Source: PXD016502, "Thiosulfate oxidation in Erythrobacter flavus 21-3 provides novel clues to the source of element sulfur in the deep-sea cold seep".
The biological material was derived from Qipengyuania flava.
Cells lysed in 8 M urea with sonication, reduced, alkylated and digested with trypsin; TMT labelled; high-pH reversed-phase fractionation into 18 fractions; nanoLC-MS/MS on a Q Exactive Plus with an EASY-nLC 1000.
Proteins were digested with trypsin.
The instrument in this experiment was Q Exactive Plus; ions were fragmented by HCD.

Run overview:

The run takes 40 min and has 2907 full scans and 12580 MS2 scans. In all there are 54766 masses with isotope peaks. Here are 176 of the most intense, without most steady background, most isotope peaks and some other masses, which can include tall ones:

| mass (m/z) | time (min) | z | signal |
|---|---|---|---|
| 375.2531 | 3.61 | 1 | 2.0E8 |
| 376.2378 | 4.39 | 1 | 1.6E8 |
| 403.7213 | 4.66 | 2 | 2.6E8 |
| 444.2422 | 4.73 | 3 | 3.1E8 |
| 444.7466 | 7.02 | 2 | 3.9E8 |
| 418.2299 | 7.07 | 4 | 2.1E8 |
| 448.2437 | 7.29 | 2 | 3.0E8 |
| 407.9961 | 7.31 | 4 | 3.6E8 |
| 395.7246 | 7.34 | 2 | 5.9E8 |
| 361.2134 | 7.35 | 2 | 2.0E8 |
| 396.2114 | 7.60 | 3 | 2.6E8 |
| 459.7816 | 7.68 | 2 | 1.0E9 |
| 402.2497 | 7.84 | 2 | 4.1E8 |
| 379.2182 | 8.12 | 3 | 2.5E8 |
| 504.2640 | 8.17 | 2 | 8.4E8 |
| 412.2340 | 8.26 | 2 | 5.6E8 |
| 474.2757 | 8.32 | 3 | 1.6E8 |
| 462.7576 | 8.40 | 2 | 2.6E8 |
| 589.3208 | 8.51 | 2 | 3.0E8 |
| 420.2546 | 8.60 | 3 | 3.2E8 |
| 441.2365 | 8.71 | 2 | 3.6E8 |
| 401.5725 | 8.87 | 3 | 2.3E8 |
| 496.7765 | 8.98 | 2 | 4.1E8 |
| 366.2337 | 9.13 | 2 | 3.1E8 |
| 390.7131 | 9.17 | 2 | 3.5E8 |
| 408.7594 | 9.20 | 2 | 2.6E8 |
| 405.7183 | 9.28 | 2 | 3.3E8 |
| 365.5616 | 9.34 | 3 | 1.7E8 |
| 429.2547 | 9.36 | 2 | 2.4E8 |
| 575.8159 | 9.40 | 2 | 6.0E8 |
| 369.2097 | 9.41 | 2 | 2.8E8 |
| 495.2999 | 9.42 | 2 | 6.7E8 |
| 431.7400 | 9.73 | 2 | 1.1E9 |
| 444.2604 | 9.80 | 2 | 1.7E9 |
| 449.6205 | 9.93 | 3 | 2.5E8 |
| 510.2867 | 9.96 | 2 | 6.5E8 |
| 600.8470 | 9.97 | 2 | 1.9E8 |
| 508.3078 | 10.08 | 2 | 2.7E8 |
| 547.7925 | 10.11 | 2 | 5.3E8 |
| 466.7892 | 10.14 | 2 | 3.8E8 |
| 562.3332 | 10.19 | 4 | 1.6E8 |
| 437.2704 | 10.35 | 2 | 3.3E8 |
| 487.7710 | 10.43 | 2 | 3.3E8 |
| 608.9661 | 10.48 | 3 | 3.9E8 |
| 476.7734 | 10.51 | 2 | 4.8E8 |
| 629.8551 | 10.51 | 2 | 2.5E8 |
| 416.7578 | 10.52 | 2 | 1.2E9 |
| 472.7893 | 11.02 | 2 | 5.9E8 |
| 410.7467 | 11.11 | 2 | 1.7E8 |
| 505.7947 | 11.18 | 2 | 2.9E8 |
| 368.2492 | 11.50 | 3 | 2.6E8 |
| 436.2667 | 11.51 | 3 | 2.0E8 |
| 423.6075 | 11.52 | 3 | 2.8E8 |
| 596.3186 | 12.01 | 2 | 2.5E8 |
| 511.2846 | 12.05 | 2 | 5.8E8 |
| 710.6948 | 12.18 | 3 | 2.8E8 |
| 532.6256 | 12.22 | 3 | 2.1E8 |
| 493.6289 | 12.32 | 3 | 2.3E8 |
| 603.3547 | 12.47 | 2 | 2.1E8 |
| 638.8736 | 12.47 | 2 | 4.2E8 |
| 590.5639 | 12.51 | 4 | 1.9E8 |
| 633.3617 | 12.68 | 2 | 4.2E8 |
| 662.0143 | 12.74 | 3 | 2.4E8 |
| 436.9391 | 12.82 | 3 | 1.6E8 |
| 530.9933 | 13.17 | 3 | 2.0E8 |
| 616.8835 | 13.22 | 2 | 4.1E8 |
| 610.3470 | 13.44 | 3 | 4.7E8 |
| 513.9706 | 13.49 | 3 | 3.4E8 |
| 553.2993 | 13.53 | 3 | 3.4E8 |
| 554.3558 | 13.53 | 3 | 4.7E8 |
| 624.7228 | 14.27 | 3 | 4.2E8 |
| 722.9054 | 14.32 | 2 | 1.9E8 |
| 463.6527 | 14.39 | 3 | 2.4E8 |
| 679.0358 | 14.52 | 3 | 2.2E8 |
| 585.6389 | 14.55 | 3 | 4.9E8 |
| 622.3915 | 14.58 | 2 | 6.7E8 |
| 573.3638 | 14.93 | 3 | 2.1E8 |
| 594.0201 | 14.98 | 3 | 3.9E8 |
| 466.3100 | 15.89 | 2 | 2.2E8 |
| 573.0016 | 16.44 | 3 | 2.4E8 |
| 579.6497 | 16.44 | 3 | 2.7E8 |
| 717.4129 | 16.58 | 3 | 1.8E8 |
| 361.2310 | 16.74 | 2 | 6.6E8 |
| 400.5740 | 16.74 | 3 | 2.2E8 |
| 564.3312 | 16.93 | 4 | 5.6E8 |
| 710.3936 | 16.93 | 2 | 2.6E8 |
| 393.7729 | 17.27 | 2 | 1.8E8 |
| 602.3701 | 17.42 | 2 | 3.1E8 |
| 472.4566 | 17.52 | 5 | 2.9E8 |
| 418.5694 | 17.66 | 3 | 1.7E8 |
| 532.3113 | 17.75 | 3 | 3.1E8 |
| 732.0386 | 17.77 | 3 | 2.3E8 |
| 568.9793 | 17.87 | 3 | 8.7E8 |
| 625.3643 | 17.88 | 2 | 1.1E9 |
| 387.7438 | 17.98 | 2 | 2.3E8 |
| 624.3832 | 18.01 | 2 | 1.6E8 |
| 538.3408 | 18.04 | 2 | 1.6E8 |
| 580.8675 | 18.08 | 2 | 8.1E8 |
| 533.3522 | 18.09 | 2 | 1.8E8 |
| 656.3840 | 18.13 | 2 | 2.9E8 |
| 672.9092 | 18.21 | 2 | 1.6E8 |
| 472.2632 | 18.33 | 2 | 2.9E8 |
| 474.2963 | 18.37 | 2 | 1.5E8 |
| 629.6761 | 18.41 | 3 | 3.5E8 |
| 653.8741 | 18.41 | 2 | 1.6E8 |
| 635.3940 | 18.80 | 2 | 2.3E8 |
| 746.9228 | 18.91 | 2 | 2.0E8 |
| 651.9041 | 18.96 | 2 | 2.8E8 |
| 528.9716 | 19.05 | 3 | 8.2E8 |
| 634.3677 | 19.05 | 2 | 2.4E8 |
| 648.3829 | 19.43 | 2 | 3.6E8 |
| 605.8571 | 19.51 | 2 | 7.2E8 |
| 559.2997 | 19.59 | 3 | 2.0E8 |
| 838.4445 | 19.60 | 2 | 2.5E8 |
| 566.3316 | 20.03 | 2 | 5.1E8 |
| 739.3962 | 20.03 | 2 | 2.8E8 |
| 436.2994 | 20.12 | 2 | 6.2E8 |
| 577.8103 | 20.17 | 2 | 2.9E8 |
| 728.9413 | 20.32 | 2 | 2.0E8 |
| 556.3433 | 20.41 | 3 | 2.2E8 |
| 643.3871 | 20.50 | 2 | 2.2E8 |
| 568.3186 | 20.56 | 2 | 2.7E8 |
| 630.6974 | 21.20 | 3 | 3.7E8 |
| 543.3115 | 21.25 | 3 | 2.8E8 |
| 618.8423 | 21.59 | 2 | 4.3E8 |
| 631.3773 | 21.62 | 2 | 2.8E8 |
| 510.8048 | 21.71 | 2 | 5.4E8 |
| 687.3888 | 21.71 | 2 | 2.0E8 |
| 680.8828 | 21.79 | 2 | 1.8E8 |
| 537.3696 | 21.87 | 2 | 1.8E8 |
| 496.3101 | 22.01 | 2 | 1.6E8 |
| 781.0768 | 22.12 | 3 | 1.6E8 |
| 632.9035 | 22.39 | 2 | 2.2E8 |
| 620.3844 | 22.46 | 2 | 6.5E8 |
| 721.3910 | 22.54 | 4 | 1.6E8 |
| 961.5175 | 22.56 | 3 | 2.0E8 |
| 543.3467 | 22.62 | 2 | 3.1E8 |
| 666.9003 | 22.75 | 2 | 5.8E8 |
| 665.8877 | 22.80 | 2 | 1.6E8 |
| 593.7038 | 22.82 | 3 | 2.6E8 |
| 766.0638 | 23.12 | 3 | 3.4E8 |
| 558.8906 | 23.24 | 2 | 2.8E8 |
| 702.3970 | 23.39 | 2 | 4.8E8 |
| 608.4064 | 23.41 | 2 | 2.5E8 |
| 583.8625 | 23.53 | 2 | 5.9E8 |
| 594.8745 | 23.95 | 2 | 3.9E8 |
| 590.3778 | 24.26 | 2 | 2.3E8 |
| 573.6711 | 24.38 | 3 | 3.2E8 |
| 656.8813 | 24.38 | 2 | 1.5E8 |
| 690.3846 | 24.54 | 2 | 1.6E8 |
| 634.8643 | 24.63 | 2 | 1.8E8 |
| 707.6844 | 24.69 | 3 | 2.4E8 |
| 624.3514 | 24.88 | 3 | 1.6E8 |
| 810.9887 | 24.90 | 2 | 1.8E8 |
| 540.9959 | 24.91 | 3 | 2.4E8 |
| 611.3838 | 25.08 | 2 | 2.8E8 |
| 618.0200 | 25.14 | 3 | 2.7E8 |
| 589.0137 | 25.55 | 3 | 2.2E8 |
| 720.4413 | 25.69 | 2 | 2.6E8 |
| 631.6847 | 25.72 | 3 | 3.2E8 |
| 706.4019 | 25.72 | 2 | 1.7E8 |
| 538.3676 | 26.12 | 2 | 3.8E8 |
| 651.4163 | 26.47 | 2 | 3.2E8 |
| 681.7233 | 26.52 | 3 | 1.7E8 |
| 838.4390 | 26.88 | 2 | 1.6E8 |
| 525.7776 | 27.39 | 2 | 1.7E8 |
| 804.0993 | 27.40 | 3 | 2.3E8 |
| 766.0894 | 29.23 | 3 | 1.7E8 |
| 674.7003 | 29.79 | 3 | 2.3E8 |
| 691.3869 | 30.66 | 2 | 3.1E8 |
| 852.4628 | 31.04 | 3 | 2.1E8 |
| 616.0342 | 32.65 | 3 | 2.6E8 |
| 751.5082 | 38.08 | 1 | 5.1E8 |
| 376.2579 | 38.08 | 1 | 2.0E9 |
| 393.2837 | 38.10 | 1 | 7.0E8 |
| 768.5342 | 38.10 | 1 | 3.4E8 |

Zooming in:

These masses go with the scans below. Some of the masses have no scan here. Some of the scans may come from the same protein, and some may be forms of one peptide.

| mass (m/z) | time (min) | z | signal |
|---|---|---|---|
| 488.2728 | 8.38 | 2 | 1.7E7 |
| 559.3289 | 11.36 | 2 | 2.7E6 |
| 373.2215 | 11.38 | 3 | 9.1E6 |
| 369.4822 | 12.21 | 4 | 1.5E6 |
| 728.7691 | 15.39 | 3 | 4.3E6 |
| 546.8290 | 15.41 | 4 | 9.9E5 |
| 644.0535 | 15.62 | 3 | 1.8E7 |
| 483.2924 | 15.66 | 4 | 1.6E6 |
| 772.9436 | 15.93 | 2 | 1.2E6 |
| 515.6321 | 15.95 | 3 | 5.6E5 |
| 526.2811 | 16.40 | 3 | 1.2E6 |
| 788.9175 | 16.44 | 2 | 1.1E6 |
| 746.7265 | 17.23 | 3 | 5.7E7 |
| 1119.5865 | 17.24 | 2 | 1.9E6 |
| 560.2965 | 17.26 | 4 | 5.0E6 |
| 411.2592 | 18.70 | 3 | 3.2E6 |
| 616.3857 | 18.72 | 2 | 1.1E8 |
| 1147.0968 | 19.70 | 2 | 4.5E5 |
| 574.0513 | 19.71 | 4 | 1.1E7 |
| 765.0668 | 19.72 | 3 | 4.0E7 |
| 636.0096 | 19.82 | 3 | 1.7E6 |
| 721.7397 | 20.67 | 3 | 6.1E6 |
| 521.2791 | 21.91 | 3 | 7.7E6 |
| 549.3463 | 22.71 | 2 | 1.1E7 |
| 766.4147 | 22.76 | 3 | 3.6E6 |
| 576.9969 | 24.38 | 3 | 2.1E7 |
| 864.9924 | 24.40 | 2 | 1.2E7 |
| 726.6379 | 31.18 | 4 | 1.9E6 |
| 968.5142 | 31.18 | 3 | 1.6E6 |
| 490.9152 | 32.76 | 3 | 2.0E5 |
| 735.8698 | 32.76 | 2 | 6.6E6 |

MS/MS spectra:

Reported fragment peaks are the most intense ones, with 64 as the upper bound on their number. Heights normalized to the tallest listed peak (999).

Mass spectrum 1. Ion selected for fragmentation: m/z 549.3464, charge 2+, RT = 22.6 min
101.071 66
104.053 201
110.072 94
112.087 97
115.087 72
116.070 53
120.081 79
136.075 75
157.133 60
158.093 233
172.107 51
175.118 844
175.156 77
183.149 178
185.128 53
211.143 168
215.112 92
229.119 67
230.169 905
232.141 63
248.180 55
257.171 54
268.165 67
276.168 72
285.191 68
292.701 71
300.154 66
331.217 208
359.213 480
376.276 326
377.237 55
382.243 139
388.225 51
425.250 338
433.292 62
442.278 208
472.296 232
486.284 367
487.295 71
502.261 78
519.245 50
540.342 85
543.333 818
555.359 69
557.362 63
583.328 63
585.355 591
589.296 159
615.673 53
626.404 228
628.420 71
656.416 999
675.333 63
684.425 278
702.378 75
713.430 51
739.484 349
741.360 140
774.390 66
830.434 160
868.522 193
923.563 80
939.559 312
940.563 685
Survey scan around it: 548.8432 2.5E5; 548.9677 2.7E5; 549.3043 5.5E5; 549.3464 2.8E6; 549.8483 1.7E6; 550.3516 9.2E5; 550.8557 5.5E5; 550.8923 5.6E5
Matches:
1. (+229.16)-ELALPLGR - secure, 99%
Fragment ions:
656.42	b4
230.17	whole tag
175.12	y1
543.33	b3
359.21	b1
739.48	y7
425.25	y4-17
158.09	y1-17
472.30	b2
626.40	y6
331.22	a1
442.28	y4
183.15	LP-28 internal
211.14	LP internal
112.09	imm. R-17
215.11	y2-17
540.34	prec-18^2
923.56	b7
628.42	a4
555.36	y5
268.17	PLG internal
232.14	y2
157.13	LA-28 internal
185.13	LA internal

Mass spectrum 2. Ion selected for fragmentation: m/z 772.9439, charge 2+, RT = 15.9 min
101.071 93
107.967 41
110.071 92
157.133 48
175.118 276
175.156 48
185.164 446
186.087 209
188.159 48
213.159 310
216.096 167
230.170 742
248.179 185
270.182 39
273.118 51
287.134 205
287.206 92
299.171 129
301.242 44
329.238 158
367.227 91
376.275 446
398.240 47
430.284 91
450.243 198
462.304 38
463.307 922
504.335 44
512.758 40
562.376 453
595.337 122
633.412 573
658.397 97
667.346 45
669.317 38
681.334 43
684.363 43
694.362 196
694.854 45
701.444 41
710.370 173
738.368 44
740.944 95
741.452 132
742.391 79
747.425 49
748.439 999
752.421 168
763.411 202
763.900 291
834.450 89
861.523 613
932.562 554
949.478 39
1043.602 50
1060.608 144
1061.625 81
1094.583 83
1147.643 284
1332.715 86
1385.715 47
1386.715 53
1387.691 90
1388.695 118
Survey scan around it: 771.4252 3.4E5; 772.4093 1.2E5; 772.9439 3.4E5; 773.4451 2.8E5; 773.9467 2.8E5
Matches:
1. VIGQSQAIDAVSK(+229.16) - secure, 99%
Fragment ions:
748.44	y5
463.31	y2
230.17	whole tag
861.52	y6
633.41	y4
932.56	y7
562.38	y3
185.16	a2
376.28	y1
213.16	b2
1147.64	y9
186.09	GQ internal
287.13	SQA internal
216.10	QS internal
1060.61	y8
299.17	IGQ internal
101.07	imm. Q
1332.72	y11
273.12	GQS internal
1043.60	y8-17
398.24	b4
667.35	b7-17
684.36	b7
270.18	b3

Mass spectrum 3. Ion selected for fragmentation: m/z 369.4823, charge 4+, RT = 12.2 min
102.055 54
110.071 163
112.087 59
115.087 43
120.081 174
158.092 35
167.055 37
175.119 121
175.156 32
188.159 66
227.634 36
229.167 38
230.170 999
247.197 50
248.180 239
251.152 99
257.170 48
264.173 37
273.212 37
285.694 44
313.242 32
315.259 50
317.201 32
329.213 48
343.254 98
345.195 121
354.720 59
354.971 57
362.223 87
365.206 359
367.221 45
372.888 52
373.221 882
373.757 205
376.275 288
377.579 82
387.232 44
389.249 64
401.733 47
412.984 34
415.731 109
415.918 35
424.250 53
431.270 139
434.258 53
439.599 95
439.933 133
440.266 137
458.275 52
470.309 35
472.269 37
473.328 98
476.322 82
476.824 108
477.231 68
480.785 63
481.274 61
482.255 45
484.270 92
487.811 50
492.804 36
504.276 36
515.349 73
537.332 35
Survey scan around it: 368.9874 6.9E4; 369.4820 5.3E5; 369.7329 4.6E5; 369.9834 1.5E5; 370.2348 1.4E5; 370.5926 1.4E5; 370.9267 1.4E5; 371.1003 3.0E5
Matches:
1. (+229.16)-DRLDTLRK(+229.16) - secure, 99%
Fragment ions:
230.17	whole tag
365.21	b4^2
376.28	y1
373.76	y4^2
431.27	y5^2
345.20	b1
415.73	b5^2
251.15	b2^2
484.27	b2-17
377.58	y7^3
515.35	y2-17
112.09	imm. R-17
487.81	y6^2
367.22	b7^3
472.27	b6^2
317.20	a1

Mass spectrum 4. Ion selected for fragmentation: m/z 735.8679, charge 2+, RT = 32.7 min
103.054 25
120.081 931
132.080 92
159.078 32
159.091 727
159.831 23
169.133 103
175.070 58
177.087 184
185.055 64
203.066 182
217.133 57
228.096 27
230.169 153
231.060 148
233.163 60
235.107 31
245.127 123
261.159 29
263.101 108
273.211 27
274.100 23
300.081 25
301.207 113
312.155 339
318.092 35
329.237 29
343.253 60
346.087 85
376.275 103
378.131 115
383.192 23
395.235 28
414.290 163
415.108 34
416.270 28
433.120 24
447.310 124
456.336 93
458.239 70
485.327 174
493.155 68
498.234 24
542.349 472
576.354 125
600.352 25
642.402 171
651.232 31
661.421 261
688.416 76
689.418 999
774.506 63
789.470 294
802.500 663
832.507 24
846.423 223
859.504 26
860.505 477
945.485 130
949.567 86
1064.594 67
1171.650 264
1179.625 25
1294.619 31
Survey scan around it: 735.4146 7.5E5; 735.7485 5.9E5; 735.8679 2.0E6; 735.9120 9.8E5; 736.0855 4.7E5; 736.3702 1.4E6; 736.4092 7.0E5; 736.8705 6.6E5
Matches:
1. (+229.16)-ALAGFLFDDDSA - secure, 99%
Fragment ions:
689.42	b5
120.08	imm. F
802.50	b6
542.35	b4
661.42	a5
177.09	y2
203.07	DS internal
485.33	b3
414.29	b2
230.17	whole tag
231.06	DD internal
378.13	FDD internal
301.21	b1
263.10	FD internal
949.57	b7
346.09	DDD internal
493.16	FDDD internal
1064.59	b8
185.06	DS-18 internal
774.51	a6
233.16	FL-28 internal
175.07	DS-28 internal
318.09	DDS internal
159.08	y2-18
235.11	FD-28 internal
261.16	FL internal
273.21	a1
300.08	DDS-18 internal
1179.63	b9
433.12	DDDS internal
274.10	y3-18

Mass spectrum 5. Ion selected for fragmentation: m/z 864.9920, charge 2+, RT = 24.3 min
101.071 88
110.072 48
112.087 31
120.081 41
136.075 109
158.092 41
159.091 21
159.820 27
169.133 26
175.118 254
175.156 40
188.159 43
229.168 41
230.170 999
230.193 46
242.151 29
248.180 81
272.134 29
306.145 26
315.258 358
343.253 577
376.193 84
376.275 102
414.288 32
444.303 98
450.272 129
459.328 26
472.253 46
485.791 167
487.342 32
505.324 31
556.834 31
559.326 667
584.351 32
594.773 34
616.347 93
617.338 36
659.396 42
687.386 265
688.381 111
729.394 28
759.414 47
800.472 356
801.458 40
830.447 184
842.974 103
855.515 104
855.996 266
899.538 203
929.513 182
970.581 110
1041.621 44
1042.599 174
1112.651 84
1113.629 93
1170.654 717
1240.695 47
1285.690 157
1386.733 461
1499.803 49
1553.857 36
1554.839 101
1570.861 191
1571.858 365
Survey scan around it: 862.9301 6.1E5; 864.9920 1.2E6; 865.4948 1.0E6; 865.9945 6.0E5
Matches:
1. (+229.16)-ITDGAIVAAAQLSNR - secure, 99%
Fragment ions:
230.17	whole tag
1170.65	y12
559.33	b3
343.25	b1
1386.73	y14
315.26	a1
800.47	b6
856.00	prec-18^2
687.39	b5
175.12	y1
899.54	b7
830.45	y8
929.51	y9
1042.60	y10
1285.69	y13
688.38	y6
970.58	b8
1554.84	b14
444.30	b2
1113.63	y11
616.35	b4
101.07	imm. Q
1112.65	b10
376.19	y3
1240.70	b11
759.41	y7
472.25	y4-17
1041.62	b9
659.40	a5
158.09	y1-17
617.34	y5
112.09	imm. R-17
272.13	y2-17
242.15	QL internal

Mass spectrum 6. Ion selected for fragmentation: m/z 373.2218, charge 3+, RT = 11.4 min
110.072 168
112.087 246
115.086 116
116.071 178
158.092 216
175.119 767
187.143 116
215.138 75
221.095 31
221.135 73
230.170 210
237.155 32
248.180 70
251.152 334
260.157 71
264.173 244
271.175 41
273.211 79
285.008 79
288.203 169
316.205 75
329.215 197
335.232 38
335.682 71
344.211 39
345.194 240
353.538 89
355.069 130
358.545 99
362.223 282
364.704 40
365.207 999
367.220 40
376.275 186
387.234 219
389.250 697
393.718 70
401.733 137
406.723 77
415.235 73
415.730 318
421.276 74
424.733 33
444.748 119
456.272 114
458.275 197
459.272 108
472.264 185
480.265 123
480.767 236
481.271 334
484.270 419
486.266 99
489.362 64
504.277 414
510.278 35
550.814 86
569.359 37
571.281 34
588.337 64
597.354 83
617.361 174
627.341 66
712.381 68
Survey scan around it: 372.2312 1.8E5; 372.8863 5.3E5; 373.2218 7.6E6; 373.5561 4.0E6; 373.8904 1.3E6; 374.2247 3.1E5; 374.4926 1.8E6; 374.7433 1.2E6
Compared with scan 3, the neutral mass is about 357.26 Da lighter. Recurring here: scan 3's b1, b2^2, b4^2 and b5^2.
Matches:
1. (+229.16)-DRLDTLR - secure, 99%
Fragment ions:
365.21	b4^2
175.12	y1
389.25	y3
484.27	b2-17
504.28	y4
251.15	b2^2
415.73	b5^2
112.09	imm. R-17
345.19	b1
387.23	y6^2
158.09	y1-17
230.17	whole tag
617.36	y5
288.20	y2
187.14	TL-28 internal
486.27	y4-18
597.35	b3-17
406.72	b5-18^2
215.14	TL internal
712.38	b4-17
271.18	y2-17
367.22	prec-18^3

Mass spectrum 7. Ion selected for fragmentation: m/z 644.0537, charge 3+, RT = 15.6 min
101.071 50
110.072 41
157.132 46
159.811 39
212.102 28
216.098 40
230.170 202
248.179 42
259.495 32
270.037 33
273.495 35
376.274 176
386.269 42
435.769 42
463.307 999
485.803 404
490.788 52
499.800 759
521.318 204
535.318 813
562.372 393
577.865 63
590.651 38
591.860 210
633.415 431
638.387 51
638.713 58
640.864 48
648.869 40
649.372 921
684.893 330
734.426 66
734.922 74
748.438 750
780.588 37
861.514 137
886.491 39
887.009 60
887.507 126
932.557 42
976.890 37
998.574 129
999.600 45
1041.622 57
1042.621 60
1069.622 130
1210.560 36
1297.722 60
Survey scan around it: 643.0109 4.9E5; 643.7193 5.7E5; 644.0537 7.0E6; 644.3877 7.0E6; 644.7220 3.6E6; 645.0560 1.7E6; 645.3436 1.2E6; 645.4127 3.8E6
Against scan 2, this peptide measures about 385.27 Da heavier. Shared peaks include that scan's y1, y2, y3, y4, y5, y6 and y7. Moved by the same mass: scan 2's b7 to 1069.62 (b8 here).
Matches:
1. (+229.16)-RVIGQSQAIDAVSK(+229.16) - secure, 99%
Fragment ions:
463.31	y2
649.37	b10^2
535.32	b8^2
499.80	b7^2
748.44	y5
633.42	y4
562.37	y3
684.89	b11^2
591.86	b9^2
230.17	whole tag
376.27	y1
861.51	y6
1069.62	b8
734.92	b12^2 13C
734.43	b12^2
1297.72	b10
490.79	b7-18^2
101.07	imm. Q
640.86	b10-17^2
932.56	y7
386.27	b1
435.77	b6^2
216.10	QS internal

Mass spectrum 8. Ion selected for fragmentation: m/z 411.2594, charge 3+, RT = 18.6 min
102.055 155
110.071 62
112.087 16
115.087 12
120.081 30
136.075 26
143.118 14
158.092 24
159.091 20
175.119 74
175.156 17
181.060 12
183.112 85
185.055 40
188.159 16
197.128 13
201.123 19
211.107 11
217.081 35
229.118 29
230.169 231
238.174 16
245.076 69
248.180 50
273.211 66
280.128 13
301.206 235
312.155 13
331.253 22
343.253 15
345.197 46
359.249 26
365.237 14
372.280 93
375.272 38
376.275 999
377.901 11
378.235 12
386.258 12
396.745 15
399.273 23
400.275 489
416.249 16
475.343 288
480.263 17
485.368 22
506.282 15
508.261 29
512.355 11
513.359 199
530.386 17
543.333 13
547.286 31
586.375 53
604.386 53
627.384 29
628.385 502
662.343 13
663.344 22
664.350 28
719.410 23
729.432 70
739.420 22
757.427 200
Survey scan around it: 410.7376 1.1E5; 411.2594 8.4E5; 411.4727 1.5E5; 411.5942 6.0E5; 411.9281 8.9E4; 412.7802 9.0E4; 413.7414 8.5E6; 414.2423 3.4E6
Matches:
1. (+229.16)-AVLDEVK(+229.16) - secure, 99%
Fragment ions:
376.28	y1
628.39	b4
400.28	b2
475.34	y2
301.21	b1
230.17	whole tag
757.43	b5
513.36	b3
102.06	imm. E
372.28	a2
729.43	a5
245.08	DE internal
273.21	a1
604.39	y3
586.38	y3-18
217.08	DE-28 internal
229.12	LD internal
359.25	y1-17
719.41	y4
485.37	a3
739.42	b5-18
201.12	LD-28 internal
238.17	y2^2

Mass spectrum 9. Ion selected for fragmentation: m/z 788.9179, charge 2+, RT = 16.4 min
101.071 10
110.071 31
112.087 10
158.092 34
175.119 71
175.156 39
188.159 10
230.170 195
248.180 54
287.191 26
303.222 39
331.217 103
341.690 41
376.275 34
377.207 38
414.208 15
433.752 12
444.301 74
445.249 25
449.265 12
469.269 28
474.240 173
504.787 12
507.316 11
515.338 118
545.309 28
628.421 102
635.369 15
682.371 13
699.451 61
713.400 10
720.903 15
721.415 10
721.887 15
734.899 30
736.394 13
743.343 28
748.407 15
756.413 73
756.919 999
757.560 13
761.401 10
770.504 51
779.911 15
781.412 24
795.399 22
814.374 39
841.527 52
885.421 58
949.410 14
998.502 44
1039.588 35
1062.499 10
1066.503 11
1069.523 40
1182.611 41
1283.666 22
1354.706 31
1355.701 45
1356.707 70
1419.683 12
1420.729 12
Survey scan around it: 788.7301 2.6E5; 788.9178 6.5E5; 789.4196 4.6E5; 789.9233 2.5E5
Matches:
1. (+229.16)-TLALAAAM(+15.99)DNQGR - secure, 99%
Fragment ions:
756.92	prec-64^2
230.17	whole tag
474.24	y4
515.34	b3
331.22	b1
628.42	b4
444.30	b2
175.12	y1
699.45	b5
885.42	y9-64
841.53	b7
998.50	y10-64
303.22	a1
814.37	y8-64
158.09	y1-17
743.34	y7-64
779.91	prec-18^2
949.41	y9
101.07	imm. Q
112.09	imm. R-17
1062.50	y10

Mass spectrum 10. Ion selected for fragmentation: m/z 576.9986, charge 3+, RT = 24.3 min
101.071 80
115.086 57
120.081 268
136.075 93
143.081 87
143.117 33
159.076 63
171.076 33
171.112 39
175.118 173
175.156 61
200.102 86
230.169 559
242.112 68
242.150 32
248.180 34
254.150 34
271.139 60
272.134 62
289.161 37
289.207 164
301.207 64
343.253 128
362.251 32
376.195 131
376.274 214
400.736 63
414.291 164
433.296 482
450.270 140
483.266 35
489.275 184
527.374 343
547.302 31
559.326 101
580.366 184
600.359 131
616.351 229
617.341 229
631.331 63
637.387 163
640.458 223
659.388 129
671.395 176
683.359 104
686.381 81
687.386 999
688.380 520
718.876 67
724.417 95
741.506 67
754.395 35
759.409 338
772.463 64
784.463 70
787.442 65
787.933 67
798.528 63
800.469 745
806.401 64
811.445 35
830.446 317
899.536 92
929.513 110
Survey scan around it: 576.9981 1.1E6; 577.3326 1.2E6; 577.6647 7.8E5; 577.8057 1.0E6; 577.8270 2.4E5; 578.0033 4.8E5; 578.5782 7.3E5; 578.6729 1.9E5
The same neutral mass as scan 5, at another charge and at about the same time. Recurring here: scan 5's b6, b7, y1, y3, y5, y7, y8 and y9.
Matches:
1. (+229.16)-ITDGAIVAAAQLSNR - secure, 99%
Fragment ions:
687.39	b5
800.47	b6
230.17	whole tag
759.41	y7
830.45	y8
617.34	y5
616.35	b4
489.28	y4
175.12	y1
376.20	y3
659.39	a5
343.25	b1
929.51	y9
559.33	b3
899.54	b7
143.08	AA internal
200.10	AQ internal
101.07	imm. Q
272.13	y2-17
271.14	AAQ internal
115.09	AA-28 internal
171.11	VA internal
289.16	y2
143.12	VA-28 internal
242.15	QL internal

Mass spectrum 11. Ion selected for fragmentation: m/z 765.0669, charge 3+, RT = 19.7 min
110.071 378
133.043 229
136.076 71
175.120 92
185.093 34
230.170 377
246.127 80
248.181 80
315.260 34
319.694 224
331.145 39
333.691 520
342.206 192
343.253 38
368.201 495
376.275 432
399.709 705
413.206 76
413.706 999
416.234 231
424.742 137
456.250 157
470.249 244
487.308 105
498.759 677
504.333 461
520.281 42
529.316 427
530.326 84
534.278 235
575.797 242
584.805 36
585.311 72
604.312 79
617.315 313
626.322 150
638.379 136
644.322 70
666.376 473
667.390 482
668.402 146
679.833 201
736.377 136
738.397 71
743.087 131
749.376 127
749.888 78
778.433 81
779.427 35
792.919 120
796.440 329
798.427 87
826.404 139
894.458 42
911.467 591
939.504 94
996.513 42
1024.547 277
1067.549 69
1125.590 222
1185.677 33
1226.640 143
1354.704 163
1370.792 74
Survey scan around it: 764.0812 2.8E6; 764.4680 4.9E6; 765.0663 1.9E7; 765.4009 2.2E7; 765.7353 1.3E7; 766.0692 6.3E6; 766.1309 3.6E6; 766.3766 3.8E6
Matches:
1. (+229.16)-GELHC(+57.02)IGATTLDEYQK(+229.16) - secure, 99%
Fragment ions:
413.71	b5^2
498.76	b7^2
911.47	y5
333.69	b4^2
667.39	y3
666.38	b4
504.33	y2
376.28	y1
529.32	b3
110.07	imm. H
230.17	whole tag
796.44	y4
1024.55	y6
470.25	b6^2
575.80	b9-18^2
534.28	b8^2
416.23	b2
133.04	imm. C(cam)
1125.59	y7
1354.70	y10
626.32	b10-18^2
1226.64	y8
826.40	b5
638.38	a4
749.38	b12^2
487.31	y2-17
778.43	y4-18
136.08	imm. Y
1067.55	b8
996.51	b7
331.15	C(+57.02)IG internal
584.81	b9^2

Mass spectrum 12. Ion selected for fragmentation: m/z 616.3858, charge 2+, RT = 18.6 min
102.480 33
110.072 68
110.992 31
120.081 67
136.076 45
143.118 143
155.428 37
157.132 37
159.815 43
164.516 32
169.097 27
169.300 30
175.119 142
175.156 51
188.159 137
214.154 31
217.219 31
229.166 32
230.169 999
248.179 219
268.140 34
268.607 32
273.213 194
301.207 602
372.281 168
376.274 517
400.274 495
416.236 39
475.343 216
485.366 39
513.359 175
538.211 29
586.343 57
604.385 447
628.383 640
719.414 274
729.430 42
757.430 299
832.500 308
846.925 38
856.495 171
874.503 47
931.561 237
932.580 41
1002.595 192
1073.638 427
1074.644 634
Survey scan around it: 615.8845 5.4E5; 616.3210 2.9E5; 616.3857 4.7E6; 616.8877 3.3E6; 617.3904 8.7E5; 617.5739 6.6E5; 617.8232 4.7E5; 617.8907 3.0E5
Same neutral mass as scan 8, at another charge and at about the same time. Recurring here: that scan's b2, b3, b4, b5, y1, y2, y3 and y4.
Matches:
1. (+229.16)-AVLDEVK(+229.16) - secure, 99%
Fragment ions:
230.17	whole tag
628.38	b4
301.21	b1
376.27	y1
400.27	b2
604.39	y3
832.50	y5
757.43	b5
719.41	y4
931.56	y6
475.34	y2
273.21	a1
513.36	b3
856.50	b6
372.28	a2
729.43	a5
485.37	a3

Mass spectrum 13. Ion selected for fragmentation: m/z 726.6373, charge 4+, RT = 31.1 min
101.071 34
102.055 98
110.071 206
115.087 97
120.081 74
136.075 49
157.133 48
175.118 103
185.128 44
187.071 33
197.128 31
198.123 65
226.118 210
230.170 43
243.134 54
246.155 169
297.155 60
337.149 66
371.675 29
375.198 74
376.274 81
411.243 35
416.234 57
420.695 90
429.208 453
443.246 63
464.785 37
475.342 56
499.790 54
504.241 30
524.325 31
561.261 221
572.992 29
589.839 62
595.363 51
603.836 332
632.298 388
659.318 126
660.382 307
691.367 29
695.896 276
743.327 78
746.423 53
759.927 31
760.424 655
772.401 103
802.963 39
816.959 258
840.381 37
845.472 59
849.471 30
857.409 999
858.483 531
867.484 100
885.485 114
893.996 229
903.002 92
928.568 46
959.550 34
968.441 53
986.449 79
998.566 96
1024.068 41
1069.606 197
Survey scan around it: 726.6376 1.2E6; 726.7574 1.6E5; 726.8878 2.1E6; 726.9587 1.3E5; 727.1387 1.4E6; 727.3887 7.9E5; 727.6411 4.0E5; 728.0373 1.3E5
Matches:
1. (+229.16)-ADQDLLLAHLAELTALEPQAGEEAR - secure, 99%
Fragment ions:
857.41	y8
760.42	b12^2
858.48	b14-18^2
429.21	y8^2
632.30	y6
603.84	b9^2
660.38	b10^2
695.90	b11^2
816.96	b13^2
894.00	b15-18^2
561.26	y5
226.12	PQ internal
110.07	imm. H
1069.61	b8
246.16	y2
659.32	b4
885.49	b6
175.12	y1
772.40	b5
867.48	b14^2
102.06	imm. E
998.57	b7
903.00	b15^2
420.70	y8-17^2
986.45	y9
743.33	y7-17
375.20	y3
198.12	PQ-28 internal
297.16	PQA internal
416.23	b2
243.13	EL internal
968.44	y9-18
157.13	LA-28 internal
185.13	LA internal
230.17	whole tag
1024.07	b17^2
840.38	y8-17
101.07	imm. Q
959.55	b16^2
187.07	GE internal
504.24	y4
371.68	y7-18^2

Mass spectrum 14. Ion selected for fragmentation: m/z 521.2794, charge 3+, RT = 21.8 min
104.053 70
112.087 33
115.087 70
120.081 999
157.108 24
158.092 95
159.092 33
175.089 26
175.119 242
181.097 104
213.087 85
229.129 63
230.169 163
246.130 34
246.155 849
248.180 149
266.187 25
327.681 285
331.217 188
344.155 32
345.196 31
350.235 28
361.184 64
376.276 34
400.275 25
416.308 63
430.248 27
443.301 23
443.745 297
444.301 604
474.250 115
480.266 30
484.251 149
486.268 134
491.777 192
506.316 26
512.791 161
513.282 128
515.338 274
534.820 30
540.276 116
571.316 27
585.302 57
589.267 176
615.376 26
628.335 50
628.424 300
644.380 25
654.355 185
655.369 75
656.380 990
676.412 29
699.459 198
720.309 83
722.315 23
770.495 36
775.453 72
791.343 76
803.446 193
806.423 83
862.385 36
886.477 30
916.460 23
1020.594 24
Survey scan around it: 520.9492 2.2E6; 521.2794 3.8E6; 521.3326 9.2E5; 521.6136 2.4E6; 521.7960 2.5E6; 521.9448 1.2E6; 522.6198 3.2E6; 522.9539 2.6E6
Matches:
1. (+229.16)-TLALAAAMDNQGR as its M+1 isotope - probable, 90%
Fragment ions:
444.30	b2
628.42	b4
515.34	b3
175.12	y1
699.46	b5
331.22	b1
589.27	y5
230.17	whole tag
158.09	y1-17
720.31	y6
791.34	y7
104.05	imm. M
416.31	a2
862.39	y8
770.50	b6
112.09	imm. R-17
157.11	y1-18

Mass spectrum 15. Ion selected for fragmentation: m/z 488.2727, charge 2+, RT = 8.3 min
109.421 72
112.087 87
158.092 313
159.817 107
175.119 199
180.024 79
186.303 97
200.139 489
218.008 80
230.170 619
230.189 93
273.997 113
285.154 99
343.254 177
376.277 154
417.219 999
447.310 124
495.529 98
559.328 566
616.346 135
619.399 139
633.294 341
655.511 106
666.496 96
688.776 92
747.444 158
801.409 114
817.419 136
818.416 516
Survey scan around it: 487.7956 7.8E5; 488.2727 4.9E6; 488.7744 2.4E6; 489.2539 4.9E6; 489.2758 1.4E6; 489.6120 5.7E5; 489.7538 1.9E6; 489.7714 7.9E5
Matches:
1. (+229.16)-LTDGQGR - probable, 90%
Fragment ions:
417.22	y4
230.17	whole tag
559.33	b3
633.29	y6
158.09	y1-17
175.12	y1
343.25	b1
616.35	b4
112.09	imm. R-17

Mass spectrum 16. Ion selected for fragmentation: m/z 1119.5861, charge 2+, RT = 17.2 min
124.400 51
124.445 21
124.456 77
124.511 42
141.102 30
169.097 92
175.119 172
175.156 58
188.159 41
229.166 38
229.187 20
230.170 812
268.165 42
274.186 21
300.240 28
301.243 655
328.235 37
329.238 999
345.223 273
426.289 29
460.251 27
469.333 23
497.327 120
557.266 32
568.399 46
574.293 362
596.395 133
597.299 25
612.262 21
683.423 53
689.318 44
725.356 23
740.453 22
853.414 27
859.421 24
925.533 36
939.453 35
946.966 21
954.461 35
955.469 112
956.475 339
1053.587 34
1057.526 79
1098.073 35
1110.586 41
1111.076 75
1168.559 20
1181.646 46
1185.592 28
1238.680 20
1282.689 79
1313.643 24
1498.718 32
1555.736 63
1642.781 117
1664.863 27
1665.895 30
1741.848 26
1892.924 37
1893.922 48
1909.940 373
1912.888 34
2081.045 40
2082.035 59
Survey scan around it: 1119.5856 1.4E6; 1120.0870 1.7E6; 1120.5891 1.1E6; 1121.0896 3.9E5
Matches:
1. (+229.16)-VPAVSGGGAQQTPGLDNDAVR - secure, 99%
Fragment ions:
329.24	b1
230.17	whole tag
301.24	a1
1909.94	y20
574.29	y5
956.48	y9
345.22	y3
175.12	y1
596.40	b4
497.33	b3
1642.78	y17
955.47	y20^2
169.10	PA internal
1282.69	b12
1057.53	y10
1111.08	prec-17^2
1555.74	y16
683.42	b5
1893.92	b18
1181.65	b11
568.40	a4
689.32	y6
268.17	PAV internal
1110.59	prec-18^2
1892.92	y20-17
925.53	b9
939.45	y9-17
1053.59	b10
557.27	y5-17
1498.72	y15
141.10	PA-28 internal
426.29	b2
1185.59	y11
460.25	y4
1664.86	b16
1741.85	y18
1313.64	y12
859.42	y8
469.33	a3
740.45	b6
612.26	PGLDND internal
946.97	y20-17^2
274.19	y2
1168.56	y11-17

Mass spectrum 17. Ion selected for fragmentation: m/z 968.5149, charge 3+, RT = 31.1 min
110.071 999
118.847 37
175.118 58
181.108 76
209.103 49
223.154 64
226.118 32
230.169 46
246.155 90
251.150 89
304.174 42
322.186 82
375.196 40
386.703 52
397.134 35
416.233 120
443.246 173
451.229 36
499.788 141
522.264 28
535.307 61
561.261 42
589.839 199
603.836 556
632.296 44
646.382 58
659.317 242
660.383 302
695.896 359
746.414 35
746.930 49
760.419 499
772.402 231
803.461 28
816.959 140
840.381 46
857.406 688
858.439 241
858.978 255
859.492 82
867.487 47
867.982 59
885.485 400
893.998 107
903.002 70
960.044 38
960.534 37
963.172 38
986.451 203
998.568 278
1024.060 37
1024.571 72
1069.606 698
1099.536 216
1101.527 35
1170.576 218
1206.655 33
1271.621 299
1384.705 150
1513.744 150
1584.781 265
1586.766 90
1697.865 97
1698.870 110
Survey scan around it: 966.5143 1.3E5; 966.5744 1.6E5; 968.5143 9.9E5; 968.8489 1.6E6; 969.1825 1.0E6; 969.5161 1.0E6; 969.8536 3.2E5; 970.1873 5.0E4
Same neutral mass as scan 13, at another charge and at about the same time. Recurring here: scan 13's b17^2, y1, y2, y3, y5, y6, y8 and y9.
Matches:
1. (+229.16)-ADQDLLLAHLAELTALEPQAGEEAR - secure, 99%
Fragment ions:
110.07	imm. H
1069.61	b8
857.41	y8
603.84	b9^2
760.42	b12^2
885.49	b6
695.90	b11^2
660.38	b10^2
1271.62	y12
998.57	b7
1584.78	y15
659.32	b4
772.40	b5
1170.58	y11
1099.54	y10
986.45	y9
1513.74	y14
1384.71	y13
816.96	b13^2
416.23	b2
1698.87	y16 13C
894.00	b15-18^2
1697.87	y16
246.16	y2
251.15	HL internal
322.19	LAH internal
181.11	AH-28 internal
1024.57	b17^2 13C
903.00	b15^2
223.15	HL-28 internal
867.98	b14^2 13C
175.12	y1
209.10	AH internal
867.49	b14^2
840.38	y8-17
230.17	whole tag
632.30	y6
561.26	y5
375.20	y3
1024.06	b17^2
451.23	HLAE internal
1206.66	b9
226.12	PQ internal

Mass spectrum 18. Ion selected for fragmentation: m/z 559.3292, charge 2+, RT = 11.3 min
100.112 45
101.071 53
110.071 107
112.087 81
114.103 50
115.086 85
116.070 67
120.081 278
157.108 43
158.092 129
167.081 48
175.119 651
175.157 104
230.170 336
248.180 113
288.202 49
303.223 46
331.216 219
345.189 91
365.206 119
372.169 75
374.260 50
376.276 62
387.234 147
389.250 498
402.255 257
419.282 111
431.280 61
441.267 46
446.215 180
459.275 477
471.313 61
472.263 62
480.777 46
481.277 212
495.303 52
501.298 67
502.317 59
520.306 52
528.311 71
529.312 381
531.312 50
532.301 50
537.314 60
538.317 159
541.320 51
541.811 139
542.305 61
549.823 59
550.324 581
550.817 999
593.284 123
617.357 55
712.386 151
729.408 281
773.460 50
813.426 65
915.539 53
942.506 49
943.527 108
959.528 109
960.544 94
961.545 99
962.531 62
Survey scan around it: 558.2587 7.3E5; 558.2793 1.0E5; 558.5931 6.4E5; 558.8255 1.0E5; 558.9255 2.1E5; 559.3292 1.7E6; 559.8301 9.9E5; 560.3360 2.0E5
Same neutral mass as scan 6, at another charge and at about the same time. The peaks in common include scan 6's b4^2, y1, y2, y3, y5 and y6^2.
Matches:
1. (+229.16)-DRLDTLR - secure, 98%
Fragment ions:
550.82	prec-17^2
175.12	y1
550.32	prec-18^2
389.25	y3
230.17	whole tag
729.41	b4
712.39	b4-17
387.23	y6^2
158.09	y1-17
365.21	b4^2
943.53	b6
112.09	imm. R-17
501.30	b2
813.43	b5-17
617.36	y5
915.54	a6
773.46	y6
288.20	y2
157.11	y1-18

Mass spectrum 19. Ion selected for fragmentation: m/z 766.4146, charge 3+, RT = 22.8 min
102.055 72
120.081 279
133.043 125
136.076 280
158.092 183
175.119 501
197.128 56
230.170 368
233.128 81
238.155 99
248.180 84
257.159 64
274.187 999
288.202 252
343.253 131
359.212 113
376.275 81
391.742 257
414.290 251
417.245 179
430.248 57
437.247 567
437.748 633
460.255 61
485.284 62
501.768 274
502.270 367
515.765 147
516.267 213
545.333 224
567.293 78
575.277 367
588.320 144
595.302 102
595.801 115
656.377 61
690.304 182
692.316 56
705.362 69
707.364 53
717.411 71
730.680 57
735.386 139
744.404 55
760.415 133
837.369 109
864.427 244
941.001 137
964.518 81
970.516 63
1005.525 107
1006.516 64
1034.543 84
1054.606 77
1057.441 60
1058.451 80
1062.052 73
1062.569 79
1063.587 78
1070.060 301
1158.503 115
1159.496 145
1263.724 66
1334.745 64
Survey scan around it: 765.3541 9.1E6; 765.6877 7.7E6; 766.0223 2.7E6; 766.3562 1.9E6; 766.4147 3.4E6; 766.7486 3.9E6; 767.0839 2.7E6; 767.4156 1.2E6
Matches:
1. (+229.16)-EASAFEVASLSSK(+229.16)DELR - secure, 99%
Fragment ions:
175.12	y1
230.17	whole tag
120.08	imm. F
288.20	y2
864.43	b6
158.09	y1-17
417.25	y3
588.32	b4
735.39	b5
941.00	b14^2
760.42	prec-18^3
359.21	b1
1005.53	b15^2
1034.54	b8
1063.59	y7
102.06	imm. E
717.41	y11^2
1334.75	y10
430.25	b2

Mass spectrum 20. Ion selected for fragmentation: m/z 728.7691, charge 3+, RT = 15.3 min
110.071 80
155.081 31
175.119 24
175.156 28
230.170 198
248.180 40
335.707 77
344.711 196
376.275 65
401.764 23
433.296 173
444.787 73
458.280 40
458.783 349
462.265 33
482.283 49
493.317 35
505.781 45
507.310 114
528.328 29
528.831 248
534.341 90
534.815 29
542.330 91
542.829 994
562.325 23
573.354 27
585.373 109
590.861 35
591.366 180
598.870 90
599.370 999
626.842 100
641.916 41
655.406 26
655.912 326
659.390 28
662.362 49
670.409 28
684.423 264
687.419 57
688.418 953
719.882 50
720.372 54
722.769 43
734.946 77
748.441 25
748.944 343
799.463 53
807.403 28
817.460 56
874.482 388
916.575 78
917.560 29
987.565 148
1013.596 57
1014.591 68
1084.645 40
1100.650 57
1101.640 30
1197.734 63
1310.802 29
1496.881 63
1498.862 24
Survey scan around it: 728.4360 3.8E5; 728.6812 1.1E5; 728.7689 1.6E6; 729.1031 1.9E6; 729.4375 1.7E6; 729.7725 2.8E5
Matches:
1. (+229.16)-TK(+229.16)NNPALIGEPGTGK(+229.16) - secure, 99%
Fragment ions:
599.37	b7^2
542.83	b6^2
688.42	y5
874.48	y7
458.78	b4^2
748.94	b10^2
655.91	b8^2
684.42	b9^2
230.17	whole tag
344.71	y5^2
591.37	y4
433.30	y2
987.57	y8
507.31	b5^2
534.34	y3
335.71	y5-18^2
376.28	y1
1496.88	b10
1197.73	b7
1100.65	y9
817.46	y6
722.77	prec-18^3
1084.65	b6
590.86	b7-17^2
155.08	PG internal
670.41	y5-18
573.35	y4-18
401.76	b3^2

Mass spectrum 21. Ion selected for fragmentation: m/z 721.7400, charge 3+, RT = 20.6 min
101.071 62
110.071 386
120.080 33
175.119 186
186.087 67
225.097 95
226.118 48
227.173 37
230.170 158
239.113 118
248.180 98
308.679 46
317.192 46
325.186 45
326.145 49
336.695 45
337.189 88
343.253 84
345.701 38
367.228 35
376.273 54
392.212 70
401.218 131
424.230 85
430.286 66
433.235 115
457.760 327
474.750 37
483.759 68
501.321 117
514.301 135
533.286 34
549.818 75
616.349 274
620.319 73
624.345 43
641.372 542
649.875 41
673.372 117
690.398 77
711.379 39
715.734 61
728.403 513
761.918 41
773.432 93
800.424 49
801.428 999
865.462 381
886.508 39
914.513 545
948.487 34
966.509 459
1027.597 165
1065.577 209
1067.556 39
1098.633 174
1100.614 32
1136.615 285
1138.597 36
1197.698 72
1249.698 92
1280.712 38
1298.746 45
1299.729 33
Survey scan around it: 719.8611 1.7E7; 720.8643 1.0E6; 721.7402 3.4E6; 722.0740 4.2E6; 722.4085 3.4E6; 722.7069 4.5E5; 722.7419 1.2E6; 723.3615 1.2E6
Matches:
1. (+229.16)-LSADGQLLAVTHSPQVAAR - secure, 99%
Fragment ions:
801.43	b6
914.51	b7
641.37	y6
728.40	y7
966.51	y9
110.07	imm. H
865.46	y8
1136.62	y11
616.35	b4
1065.58	y10
175.12	y1
1098.63	b9
1027.60	b8
230.17	whole tag
239.11	TH internal
673.37	b5
501.32	b3
433.24	y8^2
225.10	HS internal
773.43	a6
1249.70	y12
424.23	y8-18^2
343.25	b1
1197.70	b10
483.76	y9^2
186.09	GQ internal
430.29	b2
101.07	imm. Q
715.73	prec-18^3
326.15	THS internal
226.12	PQ internal
317.19	y3
1298.75	b11
325.19	PQV internal
624.35	y6-17
761.92	b13^2
711.38	y7-17
227.17	LL internal
474.75	y9-18^2

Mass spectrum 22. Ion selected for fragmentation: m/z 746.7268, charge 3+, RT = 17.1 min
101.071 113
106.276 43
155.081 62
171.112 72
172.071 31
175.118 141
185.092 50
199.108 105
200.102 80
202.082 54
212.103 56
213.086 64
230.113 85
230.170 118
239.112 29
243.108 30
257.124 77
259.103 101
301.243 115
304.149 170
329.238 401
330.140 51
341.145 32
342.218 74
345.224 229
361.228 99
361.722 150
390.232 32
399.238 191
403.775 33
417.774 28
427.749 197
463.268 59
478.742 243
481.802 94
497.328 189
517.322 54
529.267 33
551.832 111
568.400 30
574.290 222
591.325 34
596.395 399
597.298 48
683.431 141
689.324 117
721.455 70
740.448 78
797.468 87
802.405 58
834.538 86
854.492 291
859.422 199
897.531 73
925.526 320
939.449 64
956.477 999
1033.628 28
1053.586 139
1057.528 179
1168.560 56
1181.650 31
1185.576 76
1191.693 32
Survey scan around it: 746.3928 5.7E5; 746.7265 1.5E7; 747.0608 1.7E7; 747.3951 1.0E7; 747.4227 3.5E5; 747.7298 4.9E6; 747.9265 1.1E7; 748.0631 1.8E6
Same neutral mass as scan 16, at another charge and at about the same time. The peaks in common include scan 16's y1, y3, y5, y6, y8, y9, y10 and y11.
Matches:
1. (+229.16)-VPAVSGGGAQQTPGLDNDAVR - secure, 99%
Fragment ions:
956.48	y9
329.24	b1
596.40	b4
925.53	b9
854.49	b8
478.74	y9^2
345.22	y3
574.29	y5
859.42	y8
497.33	b3
1057.53	y10
683.43	b5
175.12	y1
1053.59	b10
230.17	whole tag
689.32	y6
301.24	a1
101.07	imm. Q
199.11	TP internal
259.10	SGGG internal
797.47	b7
230.11	QT internal
200.10	AQ internal
740.45	b6
257.12	QQ internal
1185.58	y11
897.53	a9
171.11	AV internal
939.45	y9-17
155.08	PG internal
802.41	y7
1168.56	y11-17
212.10	QT-18 internal
202.08	SGG internal
529.27	y10^2
172.07	GGG internal
1181.65	b11
568.40	a4
243.11	GGGA internal

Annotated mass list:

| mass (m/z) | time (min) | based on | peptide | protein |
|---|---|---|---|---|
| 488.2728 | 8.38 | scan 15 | (+229.16)-LTDGQGR | clpB |
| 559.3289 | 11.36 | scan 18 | (+229.16)-DRLDTLR | clpB |
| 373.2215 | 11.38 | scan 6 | (+229.16)-DRLDTLR | clpB |
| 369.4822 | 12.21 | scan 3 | (+229.16)-DRLDTLRK(+229.16) | clpB |
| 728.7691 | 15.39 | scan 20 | (+229.16)-TK(+229.16)NNPALIGEPGTGK(+229.16) | clpB |
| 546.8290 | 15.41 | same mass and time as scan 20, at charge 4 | (+229.16)-TK(+229.16)NNPALIGEPGTGK(+229.16) | clpB |
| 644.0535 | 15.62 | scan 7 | (+229.16)-RVIGQSQAIDAVSK(+229.16) | clpB |
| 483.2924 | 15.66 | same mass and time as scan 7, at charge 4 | (+229.16)-RVIGQSQAIDAVSK(+229.16) | clpB |
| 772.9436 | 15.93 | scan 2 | VIGQSQAIDAVSK(+229.16) | clpB |
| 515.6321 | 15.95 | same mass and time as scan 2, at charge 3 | VIGQSQAIDAVSK(+229.16) | clpB |
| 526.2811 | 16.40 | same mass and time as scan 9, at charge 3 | (+229.16)-TLALAAAM(+15.99)DNQGR | MFS transporter (A0A3T1CJ92) |
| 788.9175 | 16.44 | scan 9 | (+229.16)-TLALAAAM(+15.99)DNQGR | MFS transporter (A0A3T1CJ92) |
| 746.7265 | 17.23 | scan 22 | (+229.16)-VPAVSGGGAQQTPGLDNDAVR | clpB |
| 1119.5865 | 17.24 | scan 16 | (+229.16)-VPAVSGGGAQQTPGLDNDAVR | clpB |
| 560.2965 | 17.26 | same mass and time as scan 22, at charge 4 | (+229.16)-VPAVSGGGAQQTPGLDNDAVR | clpB |
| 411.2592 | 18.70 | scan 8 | (+229.16)-AVLDEVK(+229.16) | clpB |
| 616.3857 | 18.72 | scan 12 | (+229.16)-AVLDEVK(+229.16) | clpB |
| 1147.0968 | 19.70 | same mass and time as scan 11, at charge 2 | (+229.16)-GELHC(+57.02)IGATTLDEYQK(+229.16) | clpB |
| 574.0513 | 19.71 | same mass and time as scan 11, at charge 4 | (+229.16)-GELHC(+57.02)IGATTLDEYQK(+229.16) | clpB |
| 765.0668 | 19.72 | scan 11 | (+229.16)-GELHC(+57.02)IGATTLDEYQK(+229.16) | clpB |
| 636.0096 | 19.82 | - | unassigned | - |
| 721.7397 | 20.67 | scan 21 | (+229.16)-LSADGQLLAVTHSPQVAAR | DNA repair protein RecN (A0A3T1CJC7) |
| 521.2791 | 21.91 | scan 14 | (+229.16)-TLALAAAMDNQGR as its M+1 isotope | MFS transporter (A0A3T1CJ92) |
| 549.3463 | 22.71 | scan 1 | (+229.16)-ELALPLGR | MFS transporter (A0A3T1CJ92) |
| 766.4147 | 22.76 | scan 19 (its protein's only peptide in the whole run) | (+229.16)-EASAFEVASLSSK(+229.16)DELR | Uncharacterized protein (A0A3T1CE63) (rests on one peptide) |
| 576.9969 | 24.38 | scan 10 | (+229.16)-ITDGAIVAAAQLSNR | clpB |
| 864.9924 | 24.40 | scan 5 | (+229.16)-ITDGAIVAAAQLSNR | clpB |
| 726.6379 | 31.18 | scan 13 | (+229.16)-ADQDLLLAHLAELTALEPQAGEEAR | DNA repair protein RecN (A0A3T1CJC7) |
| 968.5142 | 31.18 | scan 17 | (+229.16)-ADQDLLLAHLAELTALEPQAGEEAR | DNA repair protein RecN (A0A3T1CJC7) |
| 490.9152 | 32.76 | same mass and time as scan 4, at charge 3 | (+229.16)-ALAGFLFDDDSA | clpB |
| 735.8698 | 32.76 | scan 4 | (+229.16)-ALAGFLFDDDSA | clpB |

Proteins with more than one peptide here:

- Scans 1, 9 and 14: 2 peptides of MFS transporter (EKJ_18940, A0A3T1CJ92, Qipengyuania flava). These scans cover residues 216-228 and 359-366 of its 390 residues.
- Scans 2, 3, 4, 5, 6, 7, 8, 10, 11, 12, 15, 16, 18, 20 and 22: 11 peptides of Chaperone protein ClpB (clpB, A0A5P6NAN9, Qipengyuania flava). These scans cover residues 71-91, 200-214, 263-269, 308-323, 367-381, 441-448, 569-582, 617-628 and 699-705 of its 858 residues.
- Scans 13, 17 and 21: 2 peptides of DNA repair protein RecN (EKJ_19190, A0A3T1CJC7, Qipengyuania flava). These scans cover residues 186-210 and 480-498 of its 554 residues.